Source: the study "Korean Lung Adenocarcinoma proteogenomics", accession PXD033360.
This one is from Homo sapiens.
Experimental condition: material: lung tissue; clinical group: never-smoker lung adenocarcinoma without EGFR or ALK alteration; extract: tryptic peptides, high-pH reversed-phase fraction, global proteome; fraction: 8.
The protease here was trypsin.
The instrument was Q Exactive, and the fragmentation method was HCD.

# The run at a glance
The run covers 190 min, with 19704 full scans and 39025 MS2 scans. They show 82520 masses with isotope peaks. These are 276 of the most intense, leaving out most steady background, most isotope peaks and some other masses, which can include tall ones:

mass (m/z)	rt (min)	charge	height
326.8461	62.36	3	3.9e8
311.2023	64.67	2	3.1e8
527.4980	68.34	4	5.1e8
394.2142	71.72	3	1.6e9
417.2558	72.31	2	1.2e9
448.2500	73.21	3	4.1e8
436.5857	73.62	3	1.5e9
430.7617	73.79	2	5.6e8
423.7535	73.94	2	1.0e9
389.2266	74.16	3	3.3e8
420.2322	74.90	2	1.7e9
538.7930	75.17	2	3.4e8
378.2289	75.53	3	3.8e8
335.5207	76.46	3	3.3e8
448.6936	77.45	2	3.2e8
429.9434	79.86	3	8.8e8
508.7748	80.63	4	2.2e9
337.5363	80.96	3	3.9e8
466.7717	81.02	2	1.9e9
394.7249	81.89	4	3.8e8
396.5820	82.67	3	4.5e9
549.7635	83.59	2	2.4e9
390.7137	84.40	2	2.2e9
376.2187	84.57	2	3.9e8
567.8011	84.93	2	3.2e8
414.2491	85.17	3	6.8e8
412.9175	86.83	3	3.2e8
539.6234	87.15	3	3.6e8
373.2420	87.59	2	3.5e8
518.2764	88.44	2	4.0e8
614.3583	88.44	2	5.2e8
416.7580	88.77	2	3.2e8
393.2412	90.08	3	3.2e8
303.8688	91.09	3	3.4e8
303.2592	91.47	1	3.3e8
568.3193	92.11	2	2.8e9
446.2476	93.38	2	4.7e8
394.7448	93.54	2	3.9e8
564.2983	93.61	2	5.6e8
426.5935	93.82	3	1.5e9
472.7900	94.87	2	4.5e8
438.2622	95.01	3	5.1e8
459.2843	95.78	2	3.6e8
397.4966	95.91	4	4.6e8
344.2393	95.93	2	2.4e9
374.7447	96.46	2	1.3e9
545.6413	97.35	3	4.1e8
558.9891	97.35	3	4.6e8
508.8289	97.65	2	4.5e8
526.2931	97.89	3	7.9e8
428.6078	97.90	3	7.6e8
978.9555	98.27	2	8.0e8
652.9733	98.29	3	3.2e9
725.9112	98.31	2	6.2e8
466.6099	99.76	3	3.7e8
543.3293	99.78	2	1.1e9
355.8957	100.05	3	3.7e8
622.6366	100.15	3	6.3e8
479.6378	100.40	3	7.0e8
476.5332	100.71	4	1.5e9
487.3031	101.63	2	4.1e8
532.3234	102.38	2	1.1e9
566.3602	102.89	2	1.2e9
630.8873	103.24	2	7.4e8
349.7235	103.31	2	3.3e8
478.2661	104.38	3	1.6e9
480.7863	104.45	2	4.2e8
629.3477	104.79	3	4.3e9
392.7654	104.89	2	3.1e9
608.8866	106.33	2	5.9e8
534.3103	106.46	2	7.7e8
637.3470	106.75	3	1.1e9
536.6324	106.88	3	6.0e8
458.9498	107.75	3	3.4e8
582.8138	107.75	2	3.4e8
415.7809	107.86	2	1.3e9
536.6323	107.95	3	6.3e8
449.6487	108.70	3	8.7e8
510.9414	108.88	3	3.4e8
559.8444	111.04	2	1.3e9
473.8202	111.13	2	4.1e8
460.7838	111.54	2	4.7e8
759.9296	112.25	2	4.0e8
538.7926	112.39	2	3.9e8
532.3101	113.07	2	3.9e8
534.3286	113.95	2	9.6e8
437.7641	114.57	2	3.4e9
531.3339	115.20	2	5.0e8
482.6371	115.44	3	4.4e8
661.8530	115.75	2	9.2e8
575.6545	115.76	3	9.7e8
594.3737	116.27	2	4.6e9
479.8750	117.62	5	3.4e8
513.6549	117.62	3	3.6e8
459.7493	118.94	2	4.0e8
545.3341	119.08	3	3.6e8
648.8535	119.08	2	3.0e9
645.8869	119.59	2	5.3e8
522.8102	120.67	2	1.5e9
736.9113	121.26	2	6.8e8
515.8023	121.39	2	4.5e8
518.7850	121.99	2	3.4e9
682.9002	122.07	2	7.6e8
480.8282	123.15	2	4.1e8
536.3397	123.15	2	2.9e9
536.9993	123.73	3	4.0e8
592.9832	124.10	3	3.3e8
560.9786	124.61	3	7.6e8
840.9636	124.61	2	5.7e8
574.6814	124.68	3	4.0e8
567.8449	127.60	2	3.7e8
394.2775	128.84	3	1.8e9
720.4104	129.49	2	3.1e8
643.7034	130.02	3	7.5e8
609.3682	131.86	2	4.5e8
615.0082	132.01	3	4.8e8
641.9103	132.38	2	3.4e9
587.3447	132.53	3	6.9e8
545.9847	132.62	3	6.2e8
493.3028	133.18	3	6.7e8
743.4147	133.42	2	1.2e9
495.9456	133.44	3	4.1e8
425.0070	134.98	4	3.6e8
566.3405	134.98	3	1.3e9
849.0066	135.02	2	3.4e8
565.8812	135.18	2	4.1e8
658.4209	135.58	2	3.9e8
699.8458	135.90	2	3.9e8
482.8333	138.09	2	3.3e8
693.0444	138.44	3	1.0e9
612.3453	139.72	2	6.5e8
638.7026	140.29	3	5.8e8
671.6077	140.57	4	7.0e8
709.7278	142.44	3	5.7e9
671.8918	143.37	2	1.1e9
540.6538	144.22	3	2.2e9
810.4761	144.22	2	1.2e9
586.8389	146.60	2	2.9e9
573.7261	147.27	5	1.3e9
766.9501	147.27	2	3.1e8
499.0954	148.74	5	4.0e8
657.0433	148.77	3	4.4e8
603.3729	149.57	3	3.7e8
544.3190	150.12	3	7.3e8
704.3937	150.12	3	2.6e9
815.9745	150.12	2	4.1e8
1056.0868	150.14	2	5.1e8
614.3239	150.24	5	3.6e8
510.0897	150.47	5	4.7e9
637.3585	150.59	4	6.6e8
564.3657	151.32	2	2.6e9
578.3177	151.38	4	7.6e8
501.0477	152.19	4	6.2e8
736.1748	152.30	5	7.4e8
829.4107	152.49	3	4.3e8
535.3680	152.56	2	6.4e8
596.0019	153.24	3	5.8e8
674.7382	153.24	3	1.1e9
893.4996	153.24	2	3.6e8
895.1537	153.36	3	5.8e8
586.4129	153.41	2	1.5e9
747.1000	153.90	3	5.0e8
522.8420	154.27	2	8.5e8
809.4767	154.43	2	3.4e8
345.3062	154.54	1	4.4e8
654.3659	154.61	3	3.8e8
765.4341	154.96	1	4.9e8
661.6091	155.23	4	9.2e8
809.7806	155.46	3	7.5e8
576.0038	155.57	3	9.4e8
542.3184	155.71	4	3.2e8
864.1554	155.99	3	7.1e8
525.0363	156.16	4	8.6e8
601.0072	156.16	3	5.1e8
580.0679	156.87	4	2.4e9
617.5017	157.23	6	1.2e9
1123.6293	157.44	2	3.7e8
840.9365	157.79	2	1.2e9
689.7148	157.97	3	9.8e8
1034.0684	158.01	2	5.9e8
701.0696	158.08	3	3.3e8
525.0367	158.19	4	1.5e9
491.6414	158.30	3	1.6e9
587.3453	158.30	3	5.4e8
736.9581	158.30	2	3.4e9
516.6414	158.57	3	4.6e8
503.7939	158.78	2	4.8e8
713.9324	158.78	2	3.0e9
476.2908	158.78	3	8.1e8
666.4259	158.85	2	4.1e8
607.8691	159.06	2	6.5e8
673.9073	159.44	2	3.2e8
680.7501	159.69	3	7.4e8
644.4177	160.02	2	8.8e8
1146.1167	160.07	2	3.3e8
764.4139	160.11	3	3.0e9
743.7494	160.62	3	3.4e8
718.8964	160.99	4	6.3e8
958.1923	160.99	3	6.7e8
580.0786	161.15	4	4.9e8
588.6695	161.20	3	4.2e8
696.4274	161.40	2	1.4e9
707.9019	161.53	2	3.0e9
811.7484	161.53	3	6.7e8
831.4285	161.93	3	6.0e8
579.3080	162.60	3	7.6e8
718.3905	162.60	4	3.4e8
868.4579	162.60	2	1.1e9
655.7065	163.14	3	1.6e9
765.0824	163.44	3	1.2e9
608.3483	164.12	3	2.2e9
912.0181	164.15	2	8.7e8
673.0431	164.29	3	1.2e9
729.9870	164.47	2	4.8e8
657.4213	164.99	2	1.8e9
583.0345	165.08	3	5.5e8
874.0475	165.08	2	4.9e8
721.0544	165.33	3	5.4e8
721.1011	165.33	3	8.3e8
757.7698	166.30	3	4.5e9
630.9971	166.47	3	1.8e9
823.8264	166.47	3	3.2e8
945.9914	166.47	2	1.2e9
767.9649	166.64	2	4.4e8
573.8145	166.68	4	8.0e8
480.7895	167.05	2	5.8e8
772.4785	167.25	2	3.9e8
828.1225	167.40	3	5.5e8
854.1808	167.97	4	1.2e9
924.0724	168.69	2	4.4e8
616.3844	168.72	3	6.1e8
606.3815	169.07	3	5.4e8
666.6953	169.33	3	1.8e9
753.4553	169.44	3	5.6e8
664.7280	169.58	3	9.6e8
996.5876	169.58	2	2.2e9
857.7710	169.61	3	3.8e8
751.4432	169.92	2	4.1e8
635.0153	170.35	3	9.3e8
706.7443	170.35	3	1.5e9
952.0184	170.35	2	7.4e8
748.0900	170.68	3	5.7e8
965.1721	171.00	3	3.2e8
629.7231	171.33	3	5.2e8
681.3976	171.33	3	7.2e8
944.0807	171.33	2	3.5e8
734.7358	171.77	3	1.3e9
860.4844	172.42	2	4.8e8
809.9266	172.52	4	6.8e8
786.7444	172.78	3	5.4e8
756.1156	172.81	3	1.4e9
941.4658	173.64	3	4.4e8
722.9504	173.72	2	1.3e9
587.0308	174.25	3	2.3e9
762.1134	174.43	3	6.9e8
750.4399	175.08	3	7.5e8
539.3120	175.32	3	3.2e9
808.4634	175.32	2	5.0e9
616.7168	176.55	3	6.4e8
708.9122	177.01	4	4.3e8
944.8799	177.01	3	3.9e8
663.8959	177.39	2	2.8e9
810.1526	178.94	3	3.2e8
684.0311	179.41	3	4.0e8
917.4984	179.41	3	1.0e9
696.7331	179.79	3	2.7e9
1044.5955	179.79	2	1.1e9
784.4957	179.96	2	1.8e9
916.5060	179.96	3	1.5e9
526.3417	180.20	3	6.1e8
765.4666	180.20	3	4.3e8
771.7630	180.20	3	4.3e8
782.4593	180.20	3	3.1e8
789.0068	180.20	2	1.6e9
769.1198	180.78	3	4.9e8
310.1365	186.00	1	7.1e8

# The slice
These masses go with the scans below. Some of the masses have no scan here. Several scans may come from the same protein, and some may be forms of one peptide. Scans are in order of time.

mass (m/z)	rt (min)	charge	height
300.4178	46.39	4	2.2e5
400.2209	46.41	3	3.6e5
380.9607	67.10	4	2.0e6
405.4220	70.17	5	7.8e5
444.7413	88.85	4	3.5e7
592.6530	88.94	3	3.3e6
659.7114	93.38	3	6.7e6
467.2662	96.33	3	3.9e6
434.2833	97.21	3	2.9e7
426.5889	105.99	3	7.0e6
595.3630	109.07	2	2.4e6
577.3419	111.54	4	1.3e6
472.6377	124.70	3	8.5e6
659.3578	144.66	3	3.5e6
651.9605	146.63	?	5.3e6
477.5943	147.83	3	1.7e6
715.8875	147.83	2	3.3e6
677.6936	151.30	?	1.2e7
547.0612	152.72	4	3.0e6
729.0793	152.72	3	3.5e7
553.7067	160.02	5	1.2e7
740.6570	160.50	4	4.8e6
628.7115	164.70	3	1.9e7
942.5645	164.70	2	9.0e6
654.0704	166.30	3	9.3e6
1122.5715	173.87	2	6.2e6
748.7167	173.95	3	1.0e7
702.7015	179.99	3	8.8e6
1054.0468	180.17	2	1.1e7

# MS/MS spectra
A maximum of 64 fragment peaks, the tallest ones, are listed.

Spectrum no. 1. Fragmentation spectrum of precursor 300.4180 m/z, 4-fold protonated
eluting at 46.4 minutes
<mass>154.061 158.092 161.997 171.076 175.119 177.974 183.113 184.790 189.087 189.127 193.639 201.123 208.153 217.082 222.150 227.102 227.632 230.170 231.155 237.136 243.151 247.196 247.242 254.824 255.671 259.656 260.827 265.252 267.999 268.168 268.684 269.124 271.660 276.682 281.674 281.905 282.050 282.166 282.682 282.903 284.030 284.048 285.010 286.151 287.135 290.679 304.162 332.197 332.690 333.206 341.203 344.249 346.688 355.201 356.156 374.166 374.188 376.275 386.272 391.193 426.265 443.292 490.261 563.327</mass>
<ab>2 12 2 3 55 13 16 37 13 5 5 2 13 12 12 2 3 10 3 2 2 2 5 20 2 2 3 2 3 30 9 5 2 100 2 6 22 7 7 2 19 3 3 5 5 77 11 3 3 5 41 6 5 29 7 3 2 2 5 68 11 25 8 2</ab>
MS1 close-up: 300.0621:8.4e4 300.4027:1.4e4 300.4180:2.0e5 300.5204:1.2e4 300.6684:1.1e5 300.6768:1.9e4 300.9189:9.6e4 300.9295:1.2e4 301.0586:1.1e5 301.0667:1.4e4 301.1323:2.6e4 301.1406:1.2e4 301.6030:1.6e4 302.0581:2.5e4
Peak labels:
158.092,y1-NH3
175.119,y1
189.087,internal SE-CO
193.639,b1^2
217.082,internal SE
222.150,b2^2
230.170,intact tag
237.136,b4^3
281.674,b3-H2O^2
282.166,b3-NH3^2
286.151,y2-H2O
287.135,y2-NH3
290.679,b3^2
304.162,y2
346.688,b4-NH3^2
355.201,b4^2
374.166,y3-NH3
386.272,b1
391.193,y3
426.265,b2-NH3
443.292,b2
490.261,y4
563.327,b3-NH3
ID: [TMT6plex]-RGHEVSER
Confidence in the match: firm

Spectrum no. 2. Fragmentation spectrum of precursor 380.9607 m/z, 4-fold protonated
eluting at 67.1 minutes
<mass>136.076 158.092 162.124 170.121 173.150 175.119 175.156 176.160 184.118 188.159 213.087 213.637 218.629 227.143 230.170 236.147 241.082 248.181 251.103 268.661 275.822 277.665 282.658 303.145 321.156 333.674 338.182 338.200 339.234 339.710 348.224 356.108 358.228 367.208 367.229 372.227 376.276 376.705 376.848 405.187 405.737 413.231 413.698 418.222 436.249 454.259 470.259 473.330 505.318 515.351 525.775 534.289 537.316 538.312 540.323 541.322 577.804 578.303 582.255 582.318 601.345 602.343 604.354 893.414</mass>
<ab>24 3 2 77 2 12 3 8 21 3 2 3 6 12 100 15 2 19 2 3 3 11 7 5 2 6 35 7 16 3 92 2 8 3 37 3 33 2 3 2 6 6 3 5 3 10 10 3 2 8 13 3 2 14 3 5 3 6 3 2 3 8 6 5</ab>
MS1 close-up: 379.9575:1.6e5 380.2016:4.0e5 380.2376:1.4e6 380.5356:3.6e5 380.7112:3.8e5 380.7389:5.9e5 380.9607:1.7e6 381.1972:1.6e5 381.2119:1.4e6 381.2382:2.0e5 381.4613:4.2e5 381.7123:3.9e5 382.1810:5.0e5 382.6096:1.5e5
Peak labels:
136.076,immonium Y
184.118,b1^2
218.629,b2-H2O^2
230.170,intact tag
282.658,b3-H2O^2
339.234,a1
339.710,y3-NH3^2
348.224,y3^2
367.229,b1
376.276,y1
376.705,prec-NH3^4
405.187,b5-NH3^2
405.737,y4^2
413.698,b5^2
436.249,b2-H2O
454.259,b2
470.259,y5^2
515.351,y2-NH3
525.775,y6-NH3^2
534.289,y6^2
577.804,y7^2
582.318,b3
ID: [TMT6plex]-HSQEDYRK[TMT6plex]
Confidence in the match: firm

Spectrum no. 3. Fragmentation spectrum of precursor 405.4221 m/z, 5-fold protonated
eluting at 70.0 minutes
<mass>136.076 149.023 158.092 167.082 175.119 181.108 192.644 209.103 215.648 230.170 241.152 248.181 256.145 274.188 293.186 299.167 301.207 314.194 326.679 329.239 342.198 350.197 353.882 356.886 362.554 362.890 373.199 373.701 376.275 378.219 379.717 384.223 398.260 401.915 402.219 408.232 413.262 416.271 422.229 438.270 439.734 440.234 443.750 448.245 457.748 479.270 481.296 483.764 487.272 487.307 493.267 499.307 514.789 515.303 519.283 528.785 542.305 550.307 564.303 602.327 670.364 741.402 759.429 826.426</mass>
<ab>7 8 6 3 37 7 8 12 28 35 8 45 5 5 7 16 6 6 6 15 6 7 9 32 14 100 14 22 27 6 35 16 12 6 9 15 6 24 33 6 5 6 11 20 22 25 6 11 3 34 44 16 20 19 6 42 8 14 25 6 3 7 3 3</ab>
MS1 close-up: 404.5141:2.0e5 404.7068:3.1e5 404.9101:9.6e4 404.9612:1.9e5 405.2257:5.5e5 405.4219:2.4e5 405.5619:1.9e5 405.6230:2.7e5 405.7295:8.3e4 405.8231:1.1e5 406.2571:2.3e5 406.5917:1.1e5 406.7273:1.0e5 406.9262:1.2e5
Peak labels:
158.092,y1-NH3
175.119,y1
215.648,y3^2
230.170,intact tag
293.186,b3^2
299.167,y7^3
301.207,b1
314.194,y2-NH3
379.717,y6^2
413.262,y3-NH3
422.229,b5^2
439.734,y7-NH3^2
440.234,y7-NH3^2 13C
448.245,y7^2
457.748,b6^2
483.764,y8^2
493.267,b7^2
519.283,y9^2
528.785,b8^2
542.305,y4-NH3
564.303,b9^2
670.364,y5-NH3
741.402,y6-NH3
826.426,b5-NH3
ID: [TMT6plex]-AQREEAAAAHAQEVRR via the M+1 peak
Confidence in the match: firm

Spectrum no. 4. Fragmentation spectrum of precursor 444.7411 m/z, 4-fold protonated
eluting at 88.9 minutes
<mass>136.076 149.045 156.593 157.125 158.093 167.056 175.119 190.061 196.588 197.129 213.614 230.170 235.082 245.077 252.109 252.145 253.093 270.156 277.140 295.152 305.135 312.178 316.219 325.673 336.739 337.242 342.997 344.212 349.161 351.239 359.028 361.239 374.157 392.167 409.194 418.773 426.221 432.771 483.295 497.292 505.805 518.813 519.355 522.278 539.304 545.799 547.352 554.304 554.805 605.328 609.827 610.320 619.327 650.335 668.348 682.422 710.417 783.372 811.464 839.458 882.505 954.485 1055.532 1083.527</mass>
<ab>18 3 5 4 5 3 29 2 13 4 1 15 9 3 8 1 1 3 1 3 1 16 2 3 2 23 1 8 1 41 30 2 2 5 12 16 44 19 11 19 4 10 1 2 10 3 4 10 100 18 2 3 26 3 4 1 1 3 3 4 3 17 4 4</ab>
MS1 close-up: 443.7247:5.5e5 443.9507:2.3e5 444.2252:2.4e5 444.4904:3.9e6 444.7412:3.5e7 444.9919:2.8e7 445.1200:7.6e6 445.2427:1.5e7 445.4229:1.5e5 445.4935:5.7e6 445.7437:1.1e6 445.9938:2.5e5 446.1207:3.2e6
Peak labels:
136.076,immonium Y
156.593,y2^2
158.093,y1-NH3
175.119,y1
213.614,y3^2
230.170,intact tag
245.077,internal ED
252.109,internal NH
270.156,y4^2
295.152,y2-NH3
312.178,y2
316.219,a1
325.673,y5-H2O^2
344.212,b1
351.239,b2^2
409.194,y3-NH3
426.221,y3
432.771,b3^2
497.292,b4^2
522.278,y4-NH3
539.304,y4
545.799,b5-H2O^2
554.805,b5^2
610.320,b6-H2O^2
619.327,b6^2
650.335,y5-H2O
668.348,y5
783.372,y6
ID: [TMT6plex]-NK[TMT6plex]YEDEINHR
Confidence in the match: firm

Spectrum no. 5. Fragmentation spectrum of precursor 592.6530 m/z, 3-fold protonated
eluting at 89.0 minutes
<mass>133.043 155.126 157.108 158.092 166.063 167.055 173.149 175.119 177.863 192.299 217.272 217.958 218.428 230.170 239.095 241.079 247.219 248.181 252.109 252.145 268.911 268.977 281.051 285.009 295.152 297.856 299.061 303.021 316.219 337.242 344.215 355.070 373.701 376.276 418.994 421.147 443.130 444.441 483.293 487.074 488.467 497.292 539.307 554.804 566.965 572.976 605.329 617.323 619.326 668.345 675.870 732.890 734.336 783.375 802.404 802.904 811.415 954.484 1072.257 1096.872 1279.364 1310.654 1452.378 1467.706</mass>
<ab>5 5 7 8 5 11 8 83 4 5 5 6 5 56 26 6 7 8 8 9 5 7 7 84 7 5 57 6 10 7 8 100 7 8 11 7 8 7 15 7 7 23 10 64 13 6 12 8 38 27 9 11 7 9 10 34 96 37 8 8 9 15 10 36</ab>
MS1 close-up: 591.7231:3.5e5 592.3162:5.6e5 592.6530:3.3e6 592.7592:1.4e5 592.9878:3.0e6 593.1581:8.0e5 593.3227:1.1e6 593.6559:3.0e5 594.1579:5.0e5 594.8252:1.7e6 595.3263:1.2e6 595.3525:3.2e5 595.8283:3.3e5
Same neutral mass as scan 4, in a different charge state and at about the same time. Shared peaks include that scan's b1, b4^2, b5^2, b6^2, y1, y4, y5 and y6.
Peak labels:
157.108,y1-H2O
158.092,y1-NH3
175.119,y1
230.170,intact tag
295.152,y2-NH3
316.219,a1
344.215,b1
497.292,b4^2
539.307,y4
554.804,b5^2
619.326,b6^2
668.345,y5
675.870,b7^2
732.890,b8^2
783.375,y6
ID: [TMT6plex]-NK[TMT6plex]YEDEINHR
Confidence in the match: firm

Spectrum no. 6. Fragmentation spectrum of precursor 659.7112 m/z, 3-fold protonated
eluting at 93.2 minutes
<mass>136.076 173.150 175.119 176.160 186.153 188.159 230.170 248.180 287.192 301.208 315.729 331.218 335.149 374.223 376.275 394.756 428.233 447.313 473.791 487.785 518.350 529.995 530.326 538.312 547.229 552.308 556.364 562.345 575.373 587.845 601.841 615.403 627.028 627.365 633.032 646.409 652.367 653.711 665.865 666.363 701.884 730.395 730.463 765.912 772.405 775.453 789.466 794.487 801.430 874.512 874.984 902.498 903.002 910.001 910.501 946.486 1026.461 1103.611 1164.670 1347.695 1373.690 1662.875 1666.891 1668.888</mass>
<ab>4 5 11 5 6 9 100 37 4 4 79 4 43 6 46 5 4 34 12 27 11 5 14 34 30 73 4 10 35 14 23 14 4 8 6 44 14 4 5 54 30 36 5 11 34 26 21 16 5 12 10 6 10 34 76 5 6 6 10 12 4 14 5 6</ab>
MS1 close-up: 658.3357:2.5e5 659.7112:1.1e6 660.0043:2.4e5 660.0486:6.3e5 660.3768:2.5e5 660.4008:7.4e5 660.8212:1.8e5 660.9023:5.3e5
Peak labels:
230.170,intact tag
287.192,b1
374.223,b2
376.275,y1
394.756,b4^2
447.313,y2
487.785,b6^2
518.350,y3
552.308,b7^2
575.373,y4
601.841,b8^2
646.409,y5
653.711,prec-H2O^3
666.363,b9^2
701.884,b10^2
730.395,b11^2
765.912,b12^2
775.453,y6
801.430,b13^2
874.512,y7
1103.611,b7
ID: [TMT6plex]-GSGK[TMT6plex]GEEVEAGAAK[TMT6plex]
Confidence in the match: firm

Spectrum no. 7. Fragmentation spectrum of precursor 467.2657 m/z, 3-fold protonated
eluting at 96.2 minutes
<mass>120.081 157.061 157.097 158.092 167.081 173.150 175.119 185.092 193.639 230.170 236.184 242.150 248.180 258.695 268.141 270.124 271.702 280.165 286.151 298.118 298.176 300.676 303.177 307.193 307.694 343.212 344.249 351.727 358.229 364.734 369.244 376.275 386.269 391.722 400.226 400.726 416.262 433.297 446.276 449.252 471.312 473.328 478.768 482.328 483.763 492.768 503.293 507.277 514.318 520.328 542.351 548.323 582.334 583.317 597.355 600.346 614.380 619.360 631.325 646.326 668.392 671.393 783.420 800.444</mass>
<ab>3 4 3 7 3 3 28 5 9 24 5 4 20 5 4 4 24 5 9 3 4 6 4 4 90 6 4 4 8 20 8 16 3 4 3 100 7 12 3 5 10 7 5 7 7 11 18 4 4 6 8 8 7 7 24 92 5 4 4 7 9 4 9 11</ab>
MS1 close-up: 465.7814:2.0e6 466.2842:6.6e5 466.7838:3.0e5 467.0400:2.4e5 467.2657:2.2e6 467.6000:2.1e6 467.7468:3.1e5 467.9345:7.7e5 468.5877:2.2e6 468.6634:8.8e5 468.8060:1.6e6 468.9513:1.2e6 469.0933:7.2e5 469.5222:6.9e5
Peak labels:
157.097,internal PS-CO
158.092,y1-NH3
167.081,internal PS-H2O
175.119,y1
185.092,internal PS
193.639,b1^2
230.170,intact tag
242.150,internal LQ
280.165,internal PSL-H2O
286.151,y2-NH3
298.176,internal PSL
300.676,y5^2
303.177,y2
307.694,b3^2
343.212,b4^2
386.269,b1
391.722,b5-H2O^2
400.726,b5^2
416.262,y3
449.252,b6^2
482.328,b2-NH3
483.763,b7-H2O^2
492.768,b7^2
503.293,y4
582.334,y5-H2O
583.317,y5-NH3
597.355,b3-NH3
600.346,y5
614.380,b3
668.392,b4-NH3
783.420,b5-NH3
800.444,b5
ID: [TMT6plex]-RLDADPSLQR
Confidence in the match: firm

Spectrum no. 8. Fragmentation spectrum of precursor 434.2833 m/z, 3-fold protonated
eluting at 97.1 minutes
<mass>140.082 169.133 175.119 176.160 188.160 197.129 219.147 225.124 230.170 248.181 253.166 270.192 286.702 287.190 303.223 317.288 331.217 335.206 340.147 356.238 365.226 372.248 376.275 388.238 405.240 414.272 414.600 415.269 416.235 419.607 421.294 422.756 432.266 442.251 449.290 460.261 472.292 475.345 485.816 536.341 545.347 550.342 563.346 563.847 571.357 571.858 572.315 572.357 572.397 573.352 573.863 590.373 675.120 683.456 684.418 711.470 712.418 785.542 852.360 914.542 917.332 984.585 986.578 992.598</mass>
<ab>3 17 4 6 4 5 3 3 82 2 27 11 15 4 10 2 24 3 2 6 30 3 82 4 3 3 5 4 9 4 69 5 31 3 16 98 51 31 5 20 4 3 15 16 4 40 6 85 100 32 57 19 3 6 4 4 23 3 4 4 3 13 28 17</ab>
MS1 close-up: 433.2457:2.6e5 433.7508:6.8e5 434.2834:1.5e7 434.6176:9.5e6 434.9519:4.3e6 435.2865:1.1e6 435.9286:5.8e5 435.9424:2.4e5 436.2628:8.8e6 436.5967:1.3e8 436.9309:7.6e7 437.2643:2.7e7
Peak labels:
169.133,internal PV-CO
197.129,internal PV
230.170,intact tag
270.192,internal LR
286.702,y3^2
303.223,a1
331.217,b1
356.238,y4-NH3^2
365.226,b4^2
376.275,y1
405.240,b5-NH3^2
421.294,y5^2
432.266,a2
442.251,b2-H2O
460.261,b2
475.345,y2
485.816,y6^2
545.347,a3
572.397,y3
711.470,y4-NH3
712.418,b4-NH3
ID: [TMT6plex]-TELRPVK[TMT6plex]
Confidence in the match: firm

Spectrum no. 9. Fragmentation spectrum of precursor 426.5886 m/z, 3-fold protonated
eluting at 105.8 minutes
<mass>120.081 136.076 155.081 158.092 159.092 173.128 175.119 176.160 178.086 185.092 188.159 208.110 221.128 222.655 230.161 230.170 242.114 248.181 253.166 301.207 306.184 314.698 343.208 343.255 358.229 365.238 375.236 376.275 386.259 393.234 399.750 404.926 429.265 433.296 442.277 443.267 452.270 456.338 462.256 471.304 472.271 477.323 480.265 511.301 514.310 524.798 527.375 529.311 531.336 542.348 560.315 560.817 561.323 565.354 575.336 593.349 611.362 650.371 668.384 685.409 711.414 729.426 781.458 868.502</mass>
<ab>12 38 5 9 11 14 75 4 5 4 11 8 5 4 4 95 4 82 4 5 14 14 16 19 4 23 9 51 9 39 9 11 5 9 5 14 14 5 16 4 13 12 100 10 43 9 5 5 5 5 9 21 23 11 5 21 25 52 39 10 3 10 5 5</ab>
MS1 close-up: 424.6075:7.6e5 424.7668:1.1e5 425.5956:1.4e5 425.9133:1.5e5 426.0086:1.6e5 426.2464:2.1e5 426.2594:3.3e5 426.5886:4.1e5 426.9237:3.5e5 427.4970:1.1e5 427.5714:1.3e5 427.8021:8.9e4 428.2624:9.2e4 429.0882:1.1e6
Peak labels:
136.076,immonium Y
155.081,internal GP
158.092,y1-NH3
175.119,y1
185.092,internal PS
222.655,y3^2
230.170,intact tag
242.114,internal GPS
306.184,y5-NH3^2
314.698,y5^2
343.208,y6^2
365.238,a1
393.234,b1
399.750,y7^2
443.267,y8^2
452.270,a2
462.256,b2-H2O
480.265,b2
514.310,y4-NH3
531.336,y4
565.354,a3
575.336,b3-H2O
593.349,b3
611.362,y5-NH3
650.371,b4
668.384,y6-NH3
685.409,y6
868.502,y8-NH3
ID: [TMT6plex]-YSLGPSLRR
Confidence in the match: firm

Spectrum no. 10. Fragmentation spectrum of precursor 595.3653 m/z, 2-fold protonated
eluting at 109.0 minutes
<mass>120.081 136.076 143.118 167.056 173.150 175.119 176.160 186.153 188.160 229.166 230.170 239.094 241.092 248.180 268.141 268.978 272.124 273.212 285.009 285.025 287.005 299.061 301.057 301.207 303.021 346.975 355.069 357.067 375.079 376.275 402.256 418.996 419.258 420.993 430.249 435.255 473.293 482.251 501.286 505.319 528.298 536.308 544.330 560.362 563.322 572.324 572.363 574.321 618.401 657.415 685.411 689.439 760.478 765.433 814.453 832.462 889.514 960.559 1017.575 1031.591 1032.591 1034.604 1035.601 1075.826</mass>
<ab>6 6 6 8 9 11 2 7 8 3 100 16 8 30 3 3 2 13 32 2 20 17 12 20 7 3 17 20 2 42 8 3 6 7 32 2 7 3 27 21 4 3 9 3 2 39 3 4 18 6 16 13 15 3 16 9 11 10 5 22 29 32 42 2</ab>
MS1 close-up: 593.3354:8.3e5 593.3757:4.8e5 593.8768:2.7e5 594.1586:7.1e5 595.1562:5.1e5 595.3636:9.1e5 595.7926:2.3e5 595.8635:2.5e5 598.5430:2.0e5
Peak labels:
230.170,intact tag
272.124,internal EAA
273.212,a1
301.207,b1
376.275,y1
402.256,a2
430.249,b2
473.293,a3
501.286,b3
505.319,y2
544.330,a4
572.324,b4
618.401,y3
657.415,a5
685.411,b5
689.439,y4
760.478,y5
814.453,b6
889.514,y6
ID: [TMT6plex]-AEAALEK[TMT6plex]
Confidence in the match: firm

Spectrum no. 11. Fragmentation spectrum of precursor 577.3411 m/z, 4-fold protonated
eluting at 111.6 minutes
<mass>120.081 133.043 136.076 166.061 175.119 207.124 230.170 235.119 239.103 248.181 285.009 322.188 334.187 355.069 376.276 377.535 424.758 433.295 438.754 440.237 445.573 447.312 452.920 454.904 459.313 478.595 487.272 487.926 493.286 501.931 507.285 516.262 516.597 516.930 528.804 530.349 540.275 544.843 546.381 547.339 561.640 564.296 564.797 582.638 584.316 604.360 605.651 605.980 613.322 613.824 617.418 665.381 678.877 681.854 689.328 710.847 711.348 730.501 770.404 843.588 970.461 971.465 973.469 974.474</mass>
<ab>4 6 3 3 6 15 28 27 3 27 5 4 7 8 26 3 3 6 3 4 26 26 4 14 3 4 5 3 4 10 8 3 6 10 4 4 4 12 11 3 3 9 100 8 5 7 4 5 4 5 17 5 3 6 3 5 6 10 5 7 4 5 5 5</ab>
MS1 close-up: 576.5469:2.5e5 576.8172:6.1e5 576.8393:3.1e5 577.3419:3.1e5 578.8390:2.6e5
Peak labels:
133.043,immonium C(cam)
230.170,intact tag
334.187,internal PHV
376.276,y1
438.754,b3^2
447.312,y2
454.904,b7^3
487.926,b8^3
507.285,b4^2
546.381,y3
564.797,b5^2
613.322,b6^2
613.824,b6^2 13C
617.418,y4
681.854,b7^2
730.501,y5
843.588,y6
ID: [TMT6plex]-K[TMT6plex]C[Carbamidomethyl]EHDPHVLLAVAK[TMT6plex] via the M+2 peak
Confidence in the match: firm

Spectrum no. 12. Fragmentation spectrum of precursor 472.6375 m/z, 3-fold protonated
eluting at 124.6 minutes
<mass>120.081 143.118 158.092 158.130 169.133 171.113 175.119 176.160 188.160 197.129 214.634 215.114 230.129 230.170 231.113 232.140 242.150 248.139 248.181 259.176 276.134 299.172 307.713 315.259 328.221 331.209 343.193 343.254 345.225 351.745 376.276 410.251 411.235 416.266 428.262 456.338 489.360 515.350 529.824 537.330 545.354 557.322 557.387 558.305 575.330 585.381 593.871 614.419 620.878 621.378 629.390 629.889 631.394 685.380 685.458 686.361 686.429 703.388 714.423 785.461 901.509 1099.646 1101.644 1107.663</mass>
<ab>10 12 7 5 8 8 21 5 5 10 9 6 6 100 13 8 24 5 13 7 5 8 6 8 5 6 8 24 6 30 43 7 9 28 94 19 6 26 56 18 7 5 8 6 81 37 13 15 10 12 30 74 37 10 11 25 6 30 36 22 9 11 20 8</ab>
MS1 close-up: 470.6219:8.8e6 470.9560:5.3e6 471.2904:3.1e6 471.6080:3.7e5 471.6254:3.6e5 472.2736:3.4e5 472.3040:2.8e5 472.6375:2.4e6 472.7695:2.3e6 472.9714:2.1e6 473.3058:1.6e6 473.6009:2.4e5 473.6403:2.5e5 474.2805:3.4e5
Peak labels:
230.170,intact tag
307.713,y3-NH3^2
315.259,a1
343.254,b1
351.745,y4^2
376.276,y1
416.266,y5^2
456.338,b2
515.350,y2-NH3
537.330,y7^2
557.387,a3
585.381,b3
614.419,y3-NH3
685.458,y4-NH3
686.429,a4
714.423,b4
785.461,b5
ID: [TMT6plex]-LLEEAVRK[TMT6plex]
Confidence in the match: firm

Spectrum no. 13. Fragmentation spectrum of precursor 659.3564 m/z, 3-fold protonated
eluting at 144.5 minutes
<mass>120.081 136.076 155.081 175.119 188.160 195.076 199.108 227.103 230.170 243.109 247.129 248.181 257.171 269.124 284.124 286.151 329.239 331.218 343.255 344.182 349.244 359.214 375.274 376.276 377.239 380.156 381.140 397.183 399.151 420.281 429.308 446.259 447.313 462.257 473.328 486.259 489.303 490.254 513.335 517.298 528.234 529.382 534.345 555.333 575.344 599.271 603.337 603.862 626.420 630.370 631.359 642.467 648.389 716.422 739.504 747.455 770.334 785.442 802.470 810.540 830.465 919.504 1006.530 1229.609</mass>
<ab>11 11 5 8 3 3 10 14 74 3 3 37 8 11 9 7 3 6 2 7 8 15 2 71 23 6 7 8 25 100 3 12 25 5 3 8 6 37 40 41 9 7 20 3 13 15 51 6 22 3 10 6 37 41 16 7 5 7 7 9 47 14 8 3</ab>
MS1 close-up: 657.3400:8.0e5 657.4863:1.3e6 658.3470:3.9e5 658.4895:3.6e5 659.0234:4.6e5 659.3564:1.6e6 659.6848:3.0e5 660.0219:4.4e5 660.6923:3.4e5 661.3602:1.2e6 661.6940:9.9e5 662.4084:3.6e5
Peak labels:
120.081,immonium F
230.170,intact tag
243.109,internal AGN
257.171,y2^2
269.124,internal GNP
349.244,a1
376.276,y1
377.239,b1
397.183,internal PGNQ
513.335,y2
528.234,b2
555.333,y8^2
599.271,b3
603.862,y9^2
626.420,y3
739.504,y4
770.334,b5
810.540,y5
ID: [TMT6plex]-FC[Trioxidation]AGNPGNQALLHK[TMT6plex]
Confidence in the match: good
Probable second peptide in the scan: [TMT6plex]-EMILNPEGDVNSAK[TMT6plex], 3+, precursor 659.02. Ions: y2 447.313, b2 490.254, y3 534.345, b3 603.337, y4 648.389, b4 716.422, y5 747.455, b5 830.465, y7 919.504

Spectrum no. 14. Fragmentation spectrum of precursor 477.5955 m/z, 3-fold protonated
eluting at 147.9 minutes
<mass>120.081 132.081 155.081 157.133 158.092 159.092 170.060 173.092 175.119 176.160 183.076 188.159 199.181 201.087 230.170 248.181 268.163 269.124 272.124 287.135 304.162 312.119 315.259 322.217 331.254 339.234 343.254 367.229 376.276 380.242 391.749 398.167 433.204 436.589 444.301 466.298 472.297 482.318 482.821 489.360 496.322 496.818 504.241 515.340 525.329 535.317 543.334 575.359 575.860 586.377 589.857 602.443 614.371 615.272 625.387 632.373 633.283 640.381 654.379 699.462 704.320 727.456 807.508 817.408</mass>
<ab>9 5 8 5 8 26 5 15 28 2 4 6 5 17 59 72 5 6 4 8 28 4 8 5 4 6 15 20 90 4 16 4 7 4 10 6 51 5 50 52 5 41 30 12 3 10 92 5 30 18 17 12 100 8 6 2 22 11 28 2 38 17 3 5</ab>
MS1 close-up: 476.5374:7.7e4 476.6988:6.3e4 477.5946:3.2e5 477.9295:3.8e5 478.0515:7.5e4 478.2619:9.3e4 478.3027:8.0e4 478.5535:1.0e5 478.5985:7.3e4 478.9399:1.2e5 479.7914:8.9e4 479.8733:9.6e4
Peak labels:
158.092,y1-NH3
173.092,internal EA-CO
175.119,y1
183.076,internal EA-H2O
201.087,internal EA
230.170,intact tag
272.124,internal EAA
287.135,y2-NH3
304.162,y2
315.259,a1
343.254,b1
433.204,y3
444.301,a2
472.297,b2
504.241,y4
515.340,a3
543.334,b3
586.377,a4
614.371,b4
615.272,y5-H2O
633.283,y5
699.462,a5
704.320,y6
727.456,b5
817.408,y7
ID: [TMT6plex]-LEAAIAEAEER
Confidence in the match: firm

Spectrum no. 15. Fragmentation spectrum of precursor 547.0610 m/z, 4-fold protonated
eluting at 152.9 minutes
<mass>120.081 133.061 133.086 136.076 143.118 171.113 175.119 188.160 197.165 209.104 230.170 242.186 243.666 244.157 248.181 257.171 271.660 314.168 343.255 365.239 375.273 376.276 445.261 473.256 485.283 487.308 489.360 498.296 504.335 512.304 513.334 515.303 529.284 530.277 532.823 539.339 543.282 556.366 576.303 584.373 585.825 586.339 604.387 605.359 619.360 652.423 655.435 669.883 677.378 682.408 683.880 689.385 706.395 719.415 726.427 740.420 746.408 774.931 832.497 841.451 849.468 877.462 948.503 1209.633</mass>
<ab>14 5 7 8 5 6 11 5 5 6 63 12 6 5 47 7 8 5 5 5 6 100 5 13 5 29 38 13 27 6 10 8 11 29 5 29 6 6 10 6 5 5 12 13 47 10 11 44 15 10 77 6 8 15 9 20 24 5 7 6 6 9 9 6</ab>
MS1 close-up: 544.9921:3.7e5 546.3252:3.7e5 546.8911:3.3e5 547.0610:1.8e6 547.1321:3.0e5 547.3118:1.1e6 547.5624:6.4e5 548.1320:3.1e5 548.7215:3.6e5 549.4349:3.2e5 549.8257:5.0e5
Peak labels:
230.170,intact tag
244.157,y2-NH3^2
376.276,y1
445.261,a3
473.256,b3
487.308,y2-NH3
498.296,b8^2
504.335,y2
530.277,b4
619.360,y3
683.880,b11^2
706.395,y4
740.420,b6
774.931,b13-H2O^2
841.451,b14^2
ID: [TMT6plex]-GGEGPLVRLEELSDQK[TMT6plex]
Confidence in the match: firm

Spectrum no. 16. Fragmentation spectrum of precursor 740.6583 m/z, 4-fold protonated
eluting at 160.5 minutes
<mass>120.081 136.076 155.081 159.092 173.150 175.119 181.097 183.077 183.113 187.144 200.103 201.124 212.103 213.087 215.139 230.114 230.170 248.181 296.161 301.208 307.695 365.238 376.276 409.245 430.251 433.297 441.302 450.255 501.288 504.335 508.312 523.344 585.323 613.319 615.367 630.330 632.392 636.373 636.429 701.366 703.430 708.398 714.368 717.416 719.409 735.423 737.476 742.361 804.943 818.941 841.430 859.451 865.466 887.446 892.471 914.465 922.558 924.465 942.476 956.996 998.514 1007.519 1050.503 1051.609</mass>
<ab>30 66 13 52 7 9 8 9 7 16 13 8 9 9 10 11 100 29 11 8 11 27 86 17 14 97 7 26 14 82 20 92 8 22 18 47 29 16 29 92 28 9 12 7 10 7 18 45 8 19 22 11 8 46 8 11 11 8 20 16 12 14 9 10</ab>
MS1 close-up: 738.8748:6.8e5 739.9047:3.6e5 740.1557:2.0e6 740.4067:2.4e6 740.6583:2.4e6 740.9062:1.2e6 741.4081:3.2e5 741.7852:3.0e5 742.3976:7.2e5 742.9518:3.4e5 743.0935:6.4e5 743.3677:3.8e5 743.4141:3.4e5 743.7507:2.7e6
Peak labels:
120.081,immonium F
136.076,immonium Y
159.092,immonium W
187.144,internal TL-CO
200.103,internal QA
212.103,internal QT-H2O
215.139,internal TL
230.114,internal QT
230.170,intact tag
301.208,b1
376.276,y1
430.251,b2
433.297,y2
501.288,b3
504.335,y3
615.367,y4-NH3
630.330,b4
632.392,y4
701.366,b5
703.430,y5
735.423,internal TK[TMT6plex]FE
818.941,b10^2
859.451,a6
887.446,b6
892.471,b11^2
956.996,b12^2
998.514,b13-H2O^2
1007.519,b13^2
1050.503,b7
ID: [TMT6plex]-AEAEAWYQTK[TMT6plex]FETLQAQAGK[TMT6plex] via the M+2 peak
Confidence in the match: firm

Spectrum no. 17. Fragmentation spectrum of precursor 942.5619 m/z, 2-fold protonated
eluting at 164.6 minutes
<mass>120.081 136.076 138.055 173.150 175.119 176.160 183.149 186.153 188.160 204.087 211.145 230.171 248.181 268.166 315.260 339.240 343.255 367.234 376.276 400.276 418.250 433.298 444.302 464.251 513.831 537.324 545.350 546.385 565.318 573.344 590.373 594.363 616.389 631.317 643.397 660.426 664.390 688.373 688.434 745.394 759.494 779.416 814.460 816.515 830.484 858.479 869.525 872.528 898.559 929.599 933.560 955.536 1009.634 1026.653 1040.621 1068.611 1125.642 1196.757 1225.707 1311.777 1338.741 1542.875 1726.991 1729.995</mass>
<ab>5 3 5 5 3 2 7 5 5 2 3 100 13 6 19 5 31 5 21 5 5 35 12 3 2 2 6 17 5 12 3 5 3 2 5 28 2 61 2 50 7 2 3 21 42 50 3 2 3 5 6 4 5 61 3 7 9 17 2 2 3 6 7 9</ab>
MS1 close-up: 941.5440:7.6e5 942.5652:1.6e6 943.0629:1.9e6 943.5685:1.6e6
Peak labels:
183.149,internal LP-CO
211.145,internal LP
230.171,intact tag
268.166,internal GLP
315.260,a1
343.255,b1
367.234,internal PLGV
376.276,y1
433.298,y2
444.302,b2
513.831,y8^2
545.350,a3
546.385,y3
573.344,b3
590.373,y10-NH3^2
594.363,internal PLGVNL
643.397,y4-NH3
660.426,y4
688.373,b4
745.394,b5
759.494,y5
816.515,y6
830.484,a6
858.479,b6
929.599,y7
933.560,prec-H2O^2
955.536,b7
1009.634,y8-NH3
1026.653,y8
1040.621,a8
1068.611,b8
1125.642,b9
1196.757,y10
1311.777,y11
1338.741,b11
ID: [TMT6plex]-LTEDGLPLGVNLGK[TMT6plex]
Confidence in the match: firm

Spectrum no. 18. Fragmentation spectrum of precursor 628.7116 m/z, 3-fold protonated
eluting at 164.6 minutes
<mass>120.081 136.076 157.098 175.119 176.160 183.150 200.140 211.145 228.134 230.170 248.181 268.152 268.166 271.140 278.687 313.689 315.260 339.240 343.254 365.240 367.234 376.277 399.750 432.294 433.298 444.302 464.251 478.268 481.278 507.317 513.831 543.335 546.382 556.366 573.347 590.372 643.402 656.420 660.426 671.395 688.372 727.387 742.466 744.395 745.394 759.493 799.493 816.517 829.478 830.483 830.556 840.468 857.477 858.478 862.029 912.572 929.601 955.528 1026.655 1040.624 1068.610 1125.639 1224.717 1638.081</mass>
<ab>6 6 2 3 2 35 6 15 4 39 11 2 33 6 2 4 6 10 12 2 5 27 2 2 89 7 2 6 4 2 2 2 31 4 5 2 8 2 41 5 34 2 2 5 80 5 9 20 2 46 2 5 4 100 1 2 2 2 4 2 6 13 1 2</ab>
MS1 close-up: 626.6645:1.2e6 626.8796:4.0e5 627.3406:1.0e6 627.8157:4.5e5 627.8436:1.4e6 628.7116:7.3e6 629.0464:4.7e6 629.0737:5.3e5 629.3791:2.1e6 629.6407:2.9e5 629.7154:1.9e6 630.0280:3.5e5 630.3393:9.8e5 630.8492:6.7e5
The same neutral mass as scan 17, in a different charge state and at about the same time. Recurring here: scan 17's y2, y3, y4, y5, y6, y7, y8 and y8^2.
Peak labels:
157.098,internal GV
183.150,internal LP-CO
200.140,internal NL-CO
211.145,internal LP
228.134,internal NL
230.170,intact tag
268.166,internal GLP
271.140,internal GVN
315.260,a1
343.254,b1
367.234,internal PLGV
376.277,y1
433.298,y2
444.302,b2
481.278,internal PLGVN
513.831,y8^2
546.382,y3
573.347,b3
590.372,y10-NH3^2
643.402,y4-NH3
660.426,y4
688.372,b4
727.387,b5-H2O
742.466,y5-NH3
745.394,b5
759.493,y5
799.493,y6-NH3
816.517,y6
830.483,a6
840.468,b6-H2O
858.478,b6
912.572,y7-NH3
929.601,y7
955.528,b7
1026.655,y8
1040.624,a8
1068.610,b8
1125.639,b9
1224.717,b10
ID: [TMT6plex]-LTEDGLPLGVNLGK[TMT6plex]
Confidence in the match: firm

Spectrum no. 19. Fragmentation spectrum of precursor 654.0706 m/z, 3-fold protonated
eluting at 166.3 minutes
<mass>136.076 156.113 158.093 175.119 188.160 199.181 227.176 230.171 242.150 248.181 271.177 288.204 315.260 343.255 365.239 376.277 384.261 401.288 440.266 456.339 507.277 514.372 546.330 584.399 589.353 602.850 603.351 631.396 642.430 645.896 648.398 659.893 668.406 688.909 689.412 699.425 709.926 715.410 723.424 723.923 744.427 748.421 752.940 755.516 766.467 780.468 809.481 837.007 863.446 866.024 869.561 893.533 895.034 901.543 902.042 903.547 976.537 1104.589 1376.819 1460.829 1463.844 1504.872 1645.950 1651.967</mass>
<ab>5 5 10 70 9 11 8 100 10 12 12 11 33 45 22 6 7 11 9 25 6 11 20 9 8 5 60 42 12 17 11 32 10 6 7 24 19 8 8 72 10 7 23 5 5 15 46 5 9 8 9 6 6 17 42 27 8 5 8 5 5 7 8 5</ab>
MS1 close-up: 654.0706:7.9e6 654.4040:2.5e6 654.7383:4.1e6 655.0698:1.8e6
Peak labels:
230.171,intact tag
315.260,a1
343.255,b1
376.277,y1
456.339,b2
584.399,b3
631.396,y7^2
648.398,prec-NH3^3
668.406,b8-NH3^2
688.909,y8^2
689.412,y8^2 13C
699.425,b4
744.427,y9-NH3^2
752.940,y9^2
809.481,y10^2
1376.819,y8
1504.872,y9
ID: [TMT6plex]-ILQDK[TMT6plex]LNS[Dehydrated]TMK[TMT6plex]
Confidence in the match: tentative
Alternatives: [TMT6plex]-ILQDK[TMT6plex]LNST[Dehydrated]MK[TMT6plex] [speculative]

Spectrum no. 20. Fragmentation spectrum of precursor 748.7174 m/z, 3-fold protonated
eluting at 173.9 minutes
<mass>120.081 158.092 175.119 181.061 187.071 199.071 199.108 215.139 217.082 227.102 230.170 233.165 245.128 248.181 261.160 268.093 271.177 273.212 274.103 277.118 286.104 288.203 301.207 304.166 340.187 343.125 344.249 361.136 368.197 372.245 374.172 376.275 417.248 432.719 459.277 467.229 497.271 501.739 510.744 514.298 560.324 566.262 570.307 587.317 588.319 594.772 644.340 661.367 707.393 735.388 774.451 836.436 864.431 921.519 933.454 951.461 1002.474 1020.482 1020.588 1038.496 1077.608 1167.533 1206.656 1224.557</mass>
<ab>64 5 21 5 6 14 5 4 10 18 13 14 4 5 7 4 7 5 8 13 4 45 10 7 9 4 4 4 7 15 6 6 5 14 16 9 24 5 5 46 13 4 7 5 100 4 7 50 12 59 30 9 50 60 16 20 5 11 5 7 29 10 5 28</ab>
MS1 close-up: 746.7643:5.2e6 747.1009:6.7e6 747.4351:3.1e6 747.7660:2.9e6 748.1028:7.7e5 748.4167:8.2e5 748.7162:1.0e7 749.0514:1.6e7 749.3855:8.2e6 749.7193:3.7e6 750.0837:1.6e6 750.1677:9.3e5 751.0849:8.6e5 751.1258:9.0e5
Peak labels:
120.081,immonium F
158.092,y1-NH3
175.119,y1
187.071,internal EG
199.071,internal SE-H2O
199.108,internal PE-CO
217.082,internal SE
227.102,internal PE
230.170,intact tag
233.165,internal FL-CO
245.128,internal FP
261.160,internal FL
271.177,y2-NH3
273.212,a1
274.103,internal SEG
277.118,internal EF
288.203,y2
301.207,b1
304.166,internal GVF
340.187,internal PEL
344.249,a2
361.136,internal SSEG
372.245,b2
374.172,internal FPE
417.248,y3
459.277,b3
497.271,y4-NH3
514.298,y4
560.324,a4
570.307,b4-H2O
588.319,b4
644.340,y5-NH3
661.367,y5
707.393,a5
735.388,b5
774.451,y6
836.436,a6
864.431,b6
921.519,y7
933.454,b7-H2O
951.461,b7
1020.482,b8-H2O
1020.588,y8
1038.496,b8
1077.608,y9
1167.533,b9
1206.656,y10
1224.557,b10
ID: [TMT6plex]-AASEFESSEGVFLFPELR
Confidence in the match: firm

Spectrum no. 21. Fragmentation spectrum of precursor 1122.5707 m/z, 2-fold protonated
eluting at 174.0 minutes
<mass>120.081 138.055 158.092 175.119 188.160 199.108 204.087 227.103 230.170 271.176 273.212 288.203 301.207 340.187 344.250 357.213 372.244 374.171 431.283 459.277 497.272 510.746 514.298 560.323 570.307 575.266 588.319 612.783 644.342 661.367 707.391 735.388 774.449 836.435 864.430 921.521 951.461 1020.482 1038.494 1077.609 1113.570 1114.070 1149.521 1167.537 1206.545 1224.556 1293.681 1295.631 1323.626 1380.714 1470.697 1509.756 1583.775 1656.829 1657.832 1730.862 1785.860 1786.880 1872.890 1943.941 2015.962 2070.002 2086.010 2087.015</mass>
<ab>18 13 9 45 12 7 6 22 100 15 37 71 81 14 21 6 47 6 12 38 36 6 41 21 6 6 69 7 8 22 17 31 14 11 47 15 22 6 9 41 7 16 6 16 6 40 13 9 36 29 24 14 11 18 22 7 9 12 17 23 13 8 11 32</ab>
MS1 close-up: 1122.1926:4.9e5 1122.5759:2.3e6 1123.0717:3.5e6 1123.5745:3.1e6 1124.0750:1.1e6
Same neutral mass as scan 20, in a different charge state and at about the same time. The peaks in common include scan 20's b10, y1, y2, y4, y5, y6, y7 and y9.
Peak labels:
120.081,immonium F
158.092,y1-NH3
175.119,y1
199.108,internal PE-CO
227.103,internal PE
230.170,intact tag
271.176,y2-NH3
273.212,a1
288.203,y2
301.207,b1
340.187,internal PEL
344.250,a2
372.244,b2
374.171,internal FPE
431.283,a3
459.277,b3
497.272,y4-NH3
514.298,y4
560.323,a4
570.307,b4-H2O
588.319,b4
644.342,y5-NH3
661.367,y5
707.391,a5
735.388,b5
774.449,y6
836.435,a6
864.430,b6
921.521,y7
951.461,b7
1020.482,b8-H2O
1038.494,b8
1077.609,y9
1113.570,prec-H2O^2
1114.070,prec-NH3^2
1149.521,b9-H2O
1167.537,b9
1206.545,b10-H2O
1224.556,b10
1293.681,y11
1295.631,a11
1323.626,b11
1380.714,y12
1470.697,b12
1509.756,y13
1583.775,b13
1656.829,y14
1657.832,y14 13C
1730.862,b14
1785.860,y15
1872.890,y16
1943.941,y17
ID: [TMT6plex]-AASEFESSEGVFLFPELR
Confidence in the match: firm

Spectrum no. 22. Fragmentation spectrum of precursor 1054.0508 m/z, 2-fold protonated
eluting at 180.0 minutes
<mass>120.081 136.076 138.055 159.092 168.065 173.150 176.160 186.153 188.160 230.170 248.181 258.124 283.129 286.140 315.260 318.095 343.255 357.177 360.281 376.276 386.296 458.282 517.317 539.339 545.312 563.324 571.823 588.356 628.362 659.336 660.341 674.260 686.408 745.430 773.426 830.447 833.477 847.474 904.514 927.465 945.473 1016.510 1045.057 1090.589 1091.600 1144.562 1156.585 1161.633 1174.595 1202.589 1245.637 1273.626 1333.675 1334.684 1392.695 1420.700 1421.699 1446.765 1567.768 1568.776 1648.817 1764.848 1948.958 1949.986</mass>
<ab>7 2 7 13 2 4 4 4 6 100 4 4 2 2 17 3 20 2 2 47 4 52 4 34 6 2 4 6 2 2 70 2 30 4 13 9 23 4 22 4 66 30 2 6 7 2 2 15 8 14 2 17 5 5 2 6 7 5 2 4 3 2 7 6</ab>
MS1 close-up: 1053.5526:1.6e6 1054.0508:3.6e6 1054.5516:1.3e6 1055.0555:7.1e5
Peak labels:
120.081,immonium F
136.076,immonium Y
159.092,immonium W
230.170,intact tag
258.124,internal AW
286.140,internal DLG
315.260,a1
318.095,internal DSD
343.255,b1
357.177,internal LGDA
376.276,y1
458.282,b2
517.317,a3
539.339,y2
545.312,b3
660.341,b4
686.408,y3
745.430,a5
773.426,b5
830.447,b6
833.477,y4
904.514,y5
927.465,b7-H2O
945.473,b7
1016.510,b8
1090.589,y6
1091.600,y6 13C
1161.633,y7
1174.595,a9
1202.589,b9
1245.637,a10
1273.626,b10
1333.675,y9
1334.684,y9 13C
1392.695,a11
1420.700,b11
1421.699,b11 13C
1446.765,y10
1567.768,b12
1568.776,b12 13C
1648.817,y12
ID: [TMT6plex]-IDSDLGDAWAFFYK[TMT6plex] via the M+1 peak
Confidence in the match: firm

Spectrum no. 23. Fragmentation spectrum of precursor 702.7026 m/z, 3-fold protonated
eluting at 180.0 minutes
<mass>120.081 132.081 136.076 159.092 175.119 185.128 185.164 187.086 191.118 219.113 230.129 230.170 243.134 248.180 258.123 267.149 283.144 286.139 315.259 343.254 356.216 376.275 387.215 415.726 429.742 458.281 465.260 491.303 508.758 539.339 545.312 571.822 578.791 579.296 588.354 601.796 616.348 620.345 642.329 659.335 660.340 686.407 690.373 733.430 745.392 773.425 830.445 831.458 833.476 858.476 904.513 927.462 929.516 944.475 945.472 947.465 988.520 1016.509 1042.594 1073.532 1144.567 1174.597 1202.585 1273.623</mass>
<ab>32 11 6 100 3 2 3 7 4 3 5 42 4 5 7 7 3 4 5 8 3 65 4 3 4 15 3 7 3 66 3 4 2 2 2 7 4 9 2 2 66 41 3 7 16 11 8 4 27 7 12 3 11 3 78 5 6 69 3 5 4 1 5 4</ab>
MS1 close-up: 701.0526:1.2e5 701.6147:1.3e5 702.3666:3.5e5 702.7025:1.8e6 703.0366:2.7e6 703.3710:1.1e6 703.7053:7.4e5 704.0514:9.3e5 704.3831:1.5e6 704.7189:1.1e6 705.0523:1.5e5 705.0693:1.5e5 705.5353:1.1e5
Peak labels:
120.081,immonium F
136.076,immonium Y
159.092,immonium W
191.118,internal AF-CO
219.113,internal AF
230.129,internal AW-CO
230.170,intact tag
258.123,internal AW
286.139,internal DLG
315.259,a1
343.254,b1
376.275,y1
458.281,b2
539.339,y2
545.312,b3
642.329,b4-H2O
660.340,b4
686.407,y3
773.425,b5
830.445,b6
833.476,y4
904.513,y5
927.462,b7-H2O
945.472,b7
988.520,a8
1016.509,b8
1174.597,a9
1202.585,b9
1273.623,b10
ID: [TMT6plex]-IDSDLGDAWAFFYK[TMT6plex]
Confidence in the match: firm

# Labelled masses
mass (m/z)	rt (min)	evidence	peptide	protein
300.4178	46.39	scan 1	[TMT6plex]-RGHEVSER	ITPR3
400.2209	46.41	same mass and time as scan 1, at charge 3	[TMT6plex]-RGHEVSER	ITPR3
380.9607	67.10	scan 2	[TMT6plex]-HSQEDYRK[TMT6plex]	ITPR3
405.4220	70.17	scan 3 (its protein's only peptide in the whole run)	[TMT6plex]-AQREEAAAAHAQEVRR via the M+1 peak	CROCC (rests on one peptide)
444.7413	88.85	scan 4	[TMT6plex]-NK[TMT6plex]YEDEINHR	KRT7 (or a close relative)
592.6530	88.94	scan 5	[TMT6plex]-NK[TMT6plex]YEDEINHR	KRT7 (or a close relative)
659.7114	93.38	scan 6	[TMT6plex]-GSGK[TMT6plex]GEEVEAGAAK[TMT6plex]	ITPR3
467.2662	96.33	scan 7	[TMT6plex]-RLDADPSLQR	KRT7 (or a close relative)
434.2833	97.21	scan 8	[TMT6plex]-TELRPVK[TMT6plex]	ITPR3
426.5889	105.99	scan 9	[TMT6plex]-YSLGPSLRR	ITPR3
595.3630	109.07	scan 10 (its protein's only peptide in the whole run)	[TMT6plex]-AEAALEK[TMT6plex]	CROCC (or a close relative) (rests on one peptide)
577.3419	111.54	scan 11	[TMT6plex]-K[TMT6plex]C[Carbamidomethyl]EHDPHVLLAVAK[TMT6plex] via the M+2 peak	PRPF6
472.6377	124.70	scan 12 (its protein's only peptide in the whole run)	[TMT6plex]-LLEEAVRK[TMT6plex]	LSR (rests on one peptide)
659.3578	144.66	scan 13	[TMT6plex]-FC[Trioxidation]AGNPGNQALLHK[TMT6plex]	ITPR3
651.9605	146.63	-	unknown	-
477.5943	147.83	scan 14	[TMT6plex]-LEAAIAEAEER	KRT7 (or a close relative)
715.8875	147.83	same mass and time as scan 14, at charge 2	[TMT6plex]-LEAAIAEAEER	KRT7 (or a close relative)
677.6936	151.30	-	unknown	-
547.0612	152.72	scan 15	[TMT6plex]-GGEGPLVRLEELSDQK[TMT6plex]	ITPR3
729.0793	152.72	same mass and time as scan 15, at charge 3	[TMT6plex]-GGEGPLVRLEELSDQK[TMT6plex]	ITPR3
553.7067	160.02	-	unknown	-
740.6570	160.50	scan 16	[TMT6plex]-AEAEAWYQTK[TMT6plex]FETLQAQAGK[TMT6plex] via the M+2 peak	KRT7 (or a close relative)
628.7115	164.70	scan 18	[TMT6plex]-LTEDGLPLGVNLGK[TMT6plex]	DHODH
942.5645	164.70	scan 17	[TMT6plex]-LTEDGLPLGVNLGK[TMT6plex]	DHODH
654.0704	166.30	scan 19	[TMT6plex]-ILQDK[TMT6plex]LNS[Dehydrated]TMK[TMT6plex] (uncertain)	ITPR3, if the peptide is right
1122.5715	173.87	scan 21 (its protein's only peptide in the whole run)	[TMT6plex]-AASEFESSEGVFLFPELR	CLSTN1 (rests on one peptide)
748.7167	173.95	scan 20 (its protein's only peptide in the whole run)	[TMT6plex]-AASEFESSEGVFLFPELR	CLSTN1 (rests on one peptide)
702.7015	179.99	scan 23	[TMT6plex]-IDSDLGDAWAFFYK[TMT6plex]	PRPF6
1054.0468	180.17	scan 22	[TMT6plex]-IDSDLGDAWAFFYK[TMT6plex] via the M+1 peak	PRPF6

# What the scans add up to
- Scans 1, 2, 6, 8, 9, 13 and 15: 7 peptides of Inositol 1,4,5-trisphosphate-gated calcium channel ITPR3 (ITPR3, Q14573). These scans cover residues 530-545, 562-569, 668-674, 1132-1145, 1235-1248 and 1842-1857 of its 2671 residues. Scan 19 may belong here too.
- Scans 3 and 10: 2 peptides of Rootletin (CROCC, Q5TZA2). These scans cover residues 353-359 and 1122-1137 of its 2017 residues. 1 of the peptides could also come from a close relative.
- Scans 4, 5, 7, 14 and 16: 4 peptides of Keratin, type II cytoskeletal 7 (KRT7, P08729). These scans cover residues 77-86, 178-187, 277-296 and 332-342 of its 469 residues.
- Scans 11, 22 and 23: 2 peptides of Pre-mRNA-processing factor 6 (PRPF6, O94906). These scans cover residues 836-849 and 870-883 of its 941 residues.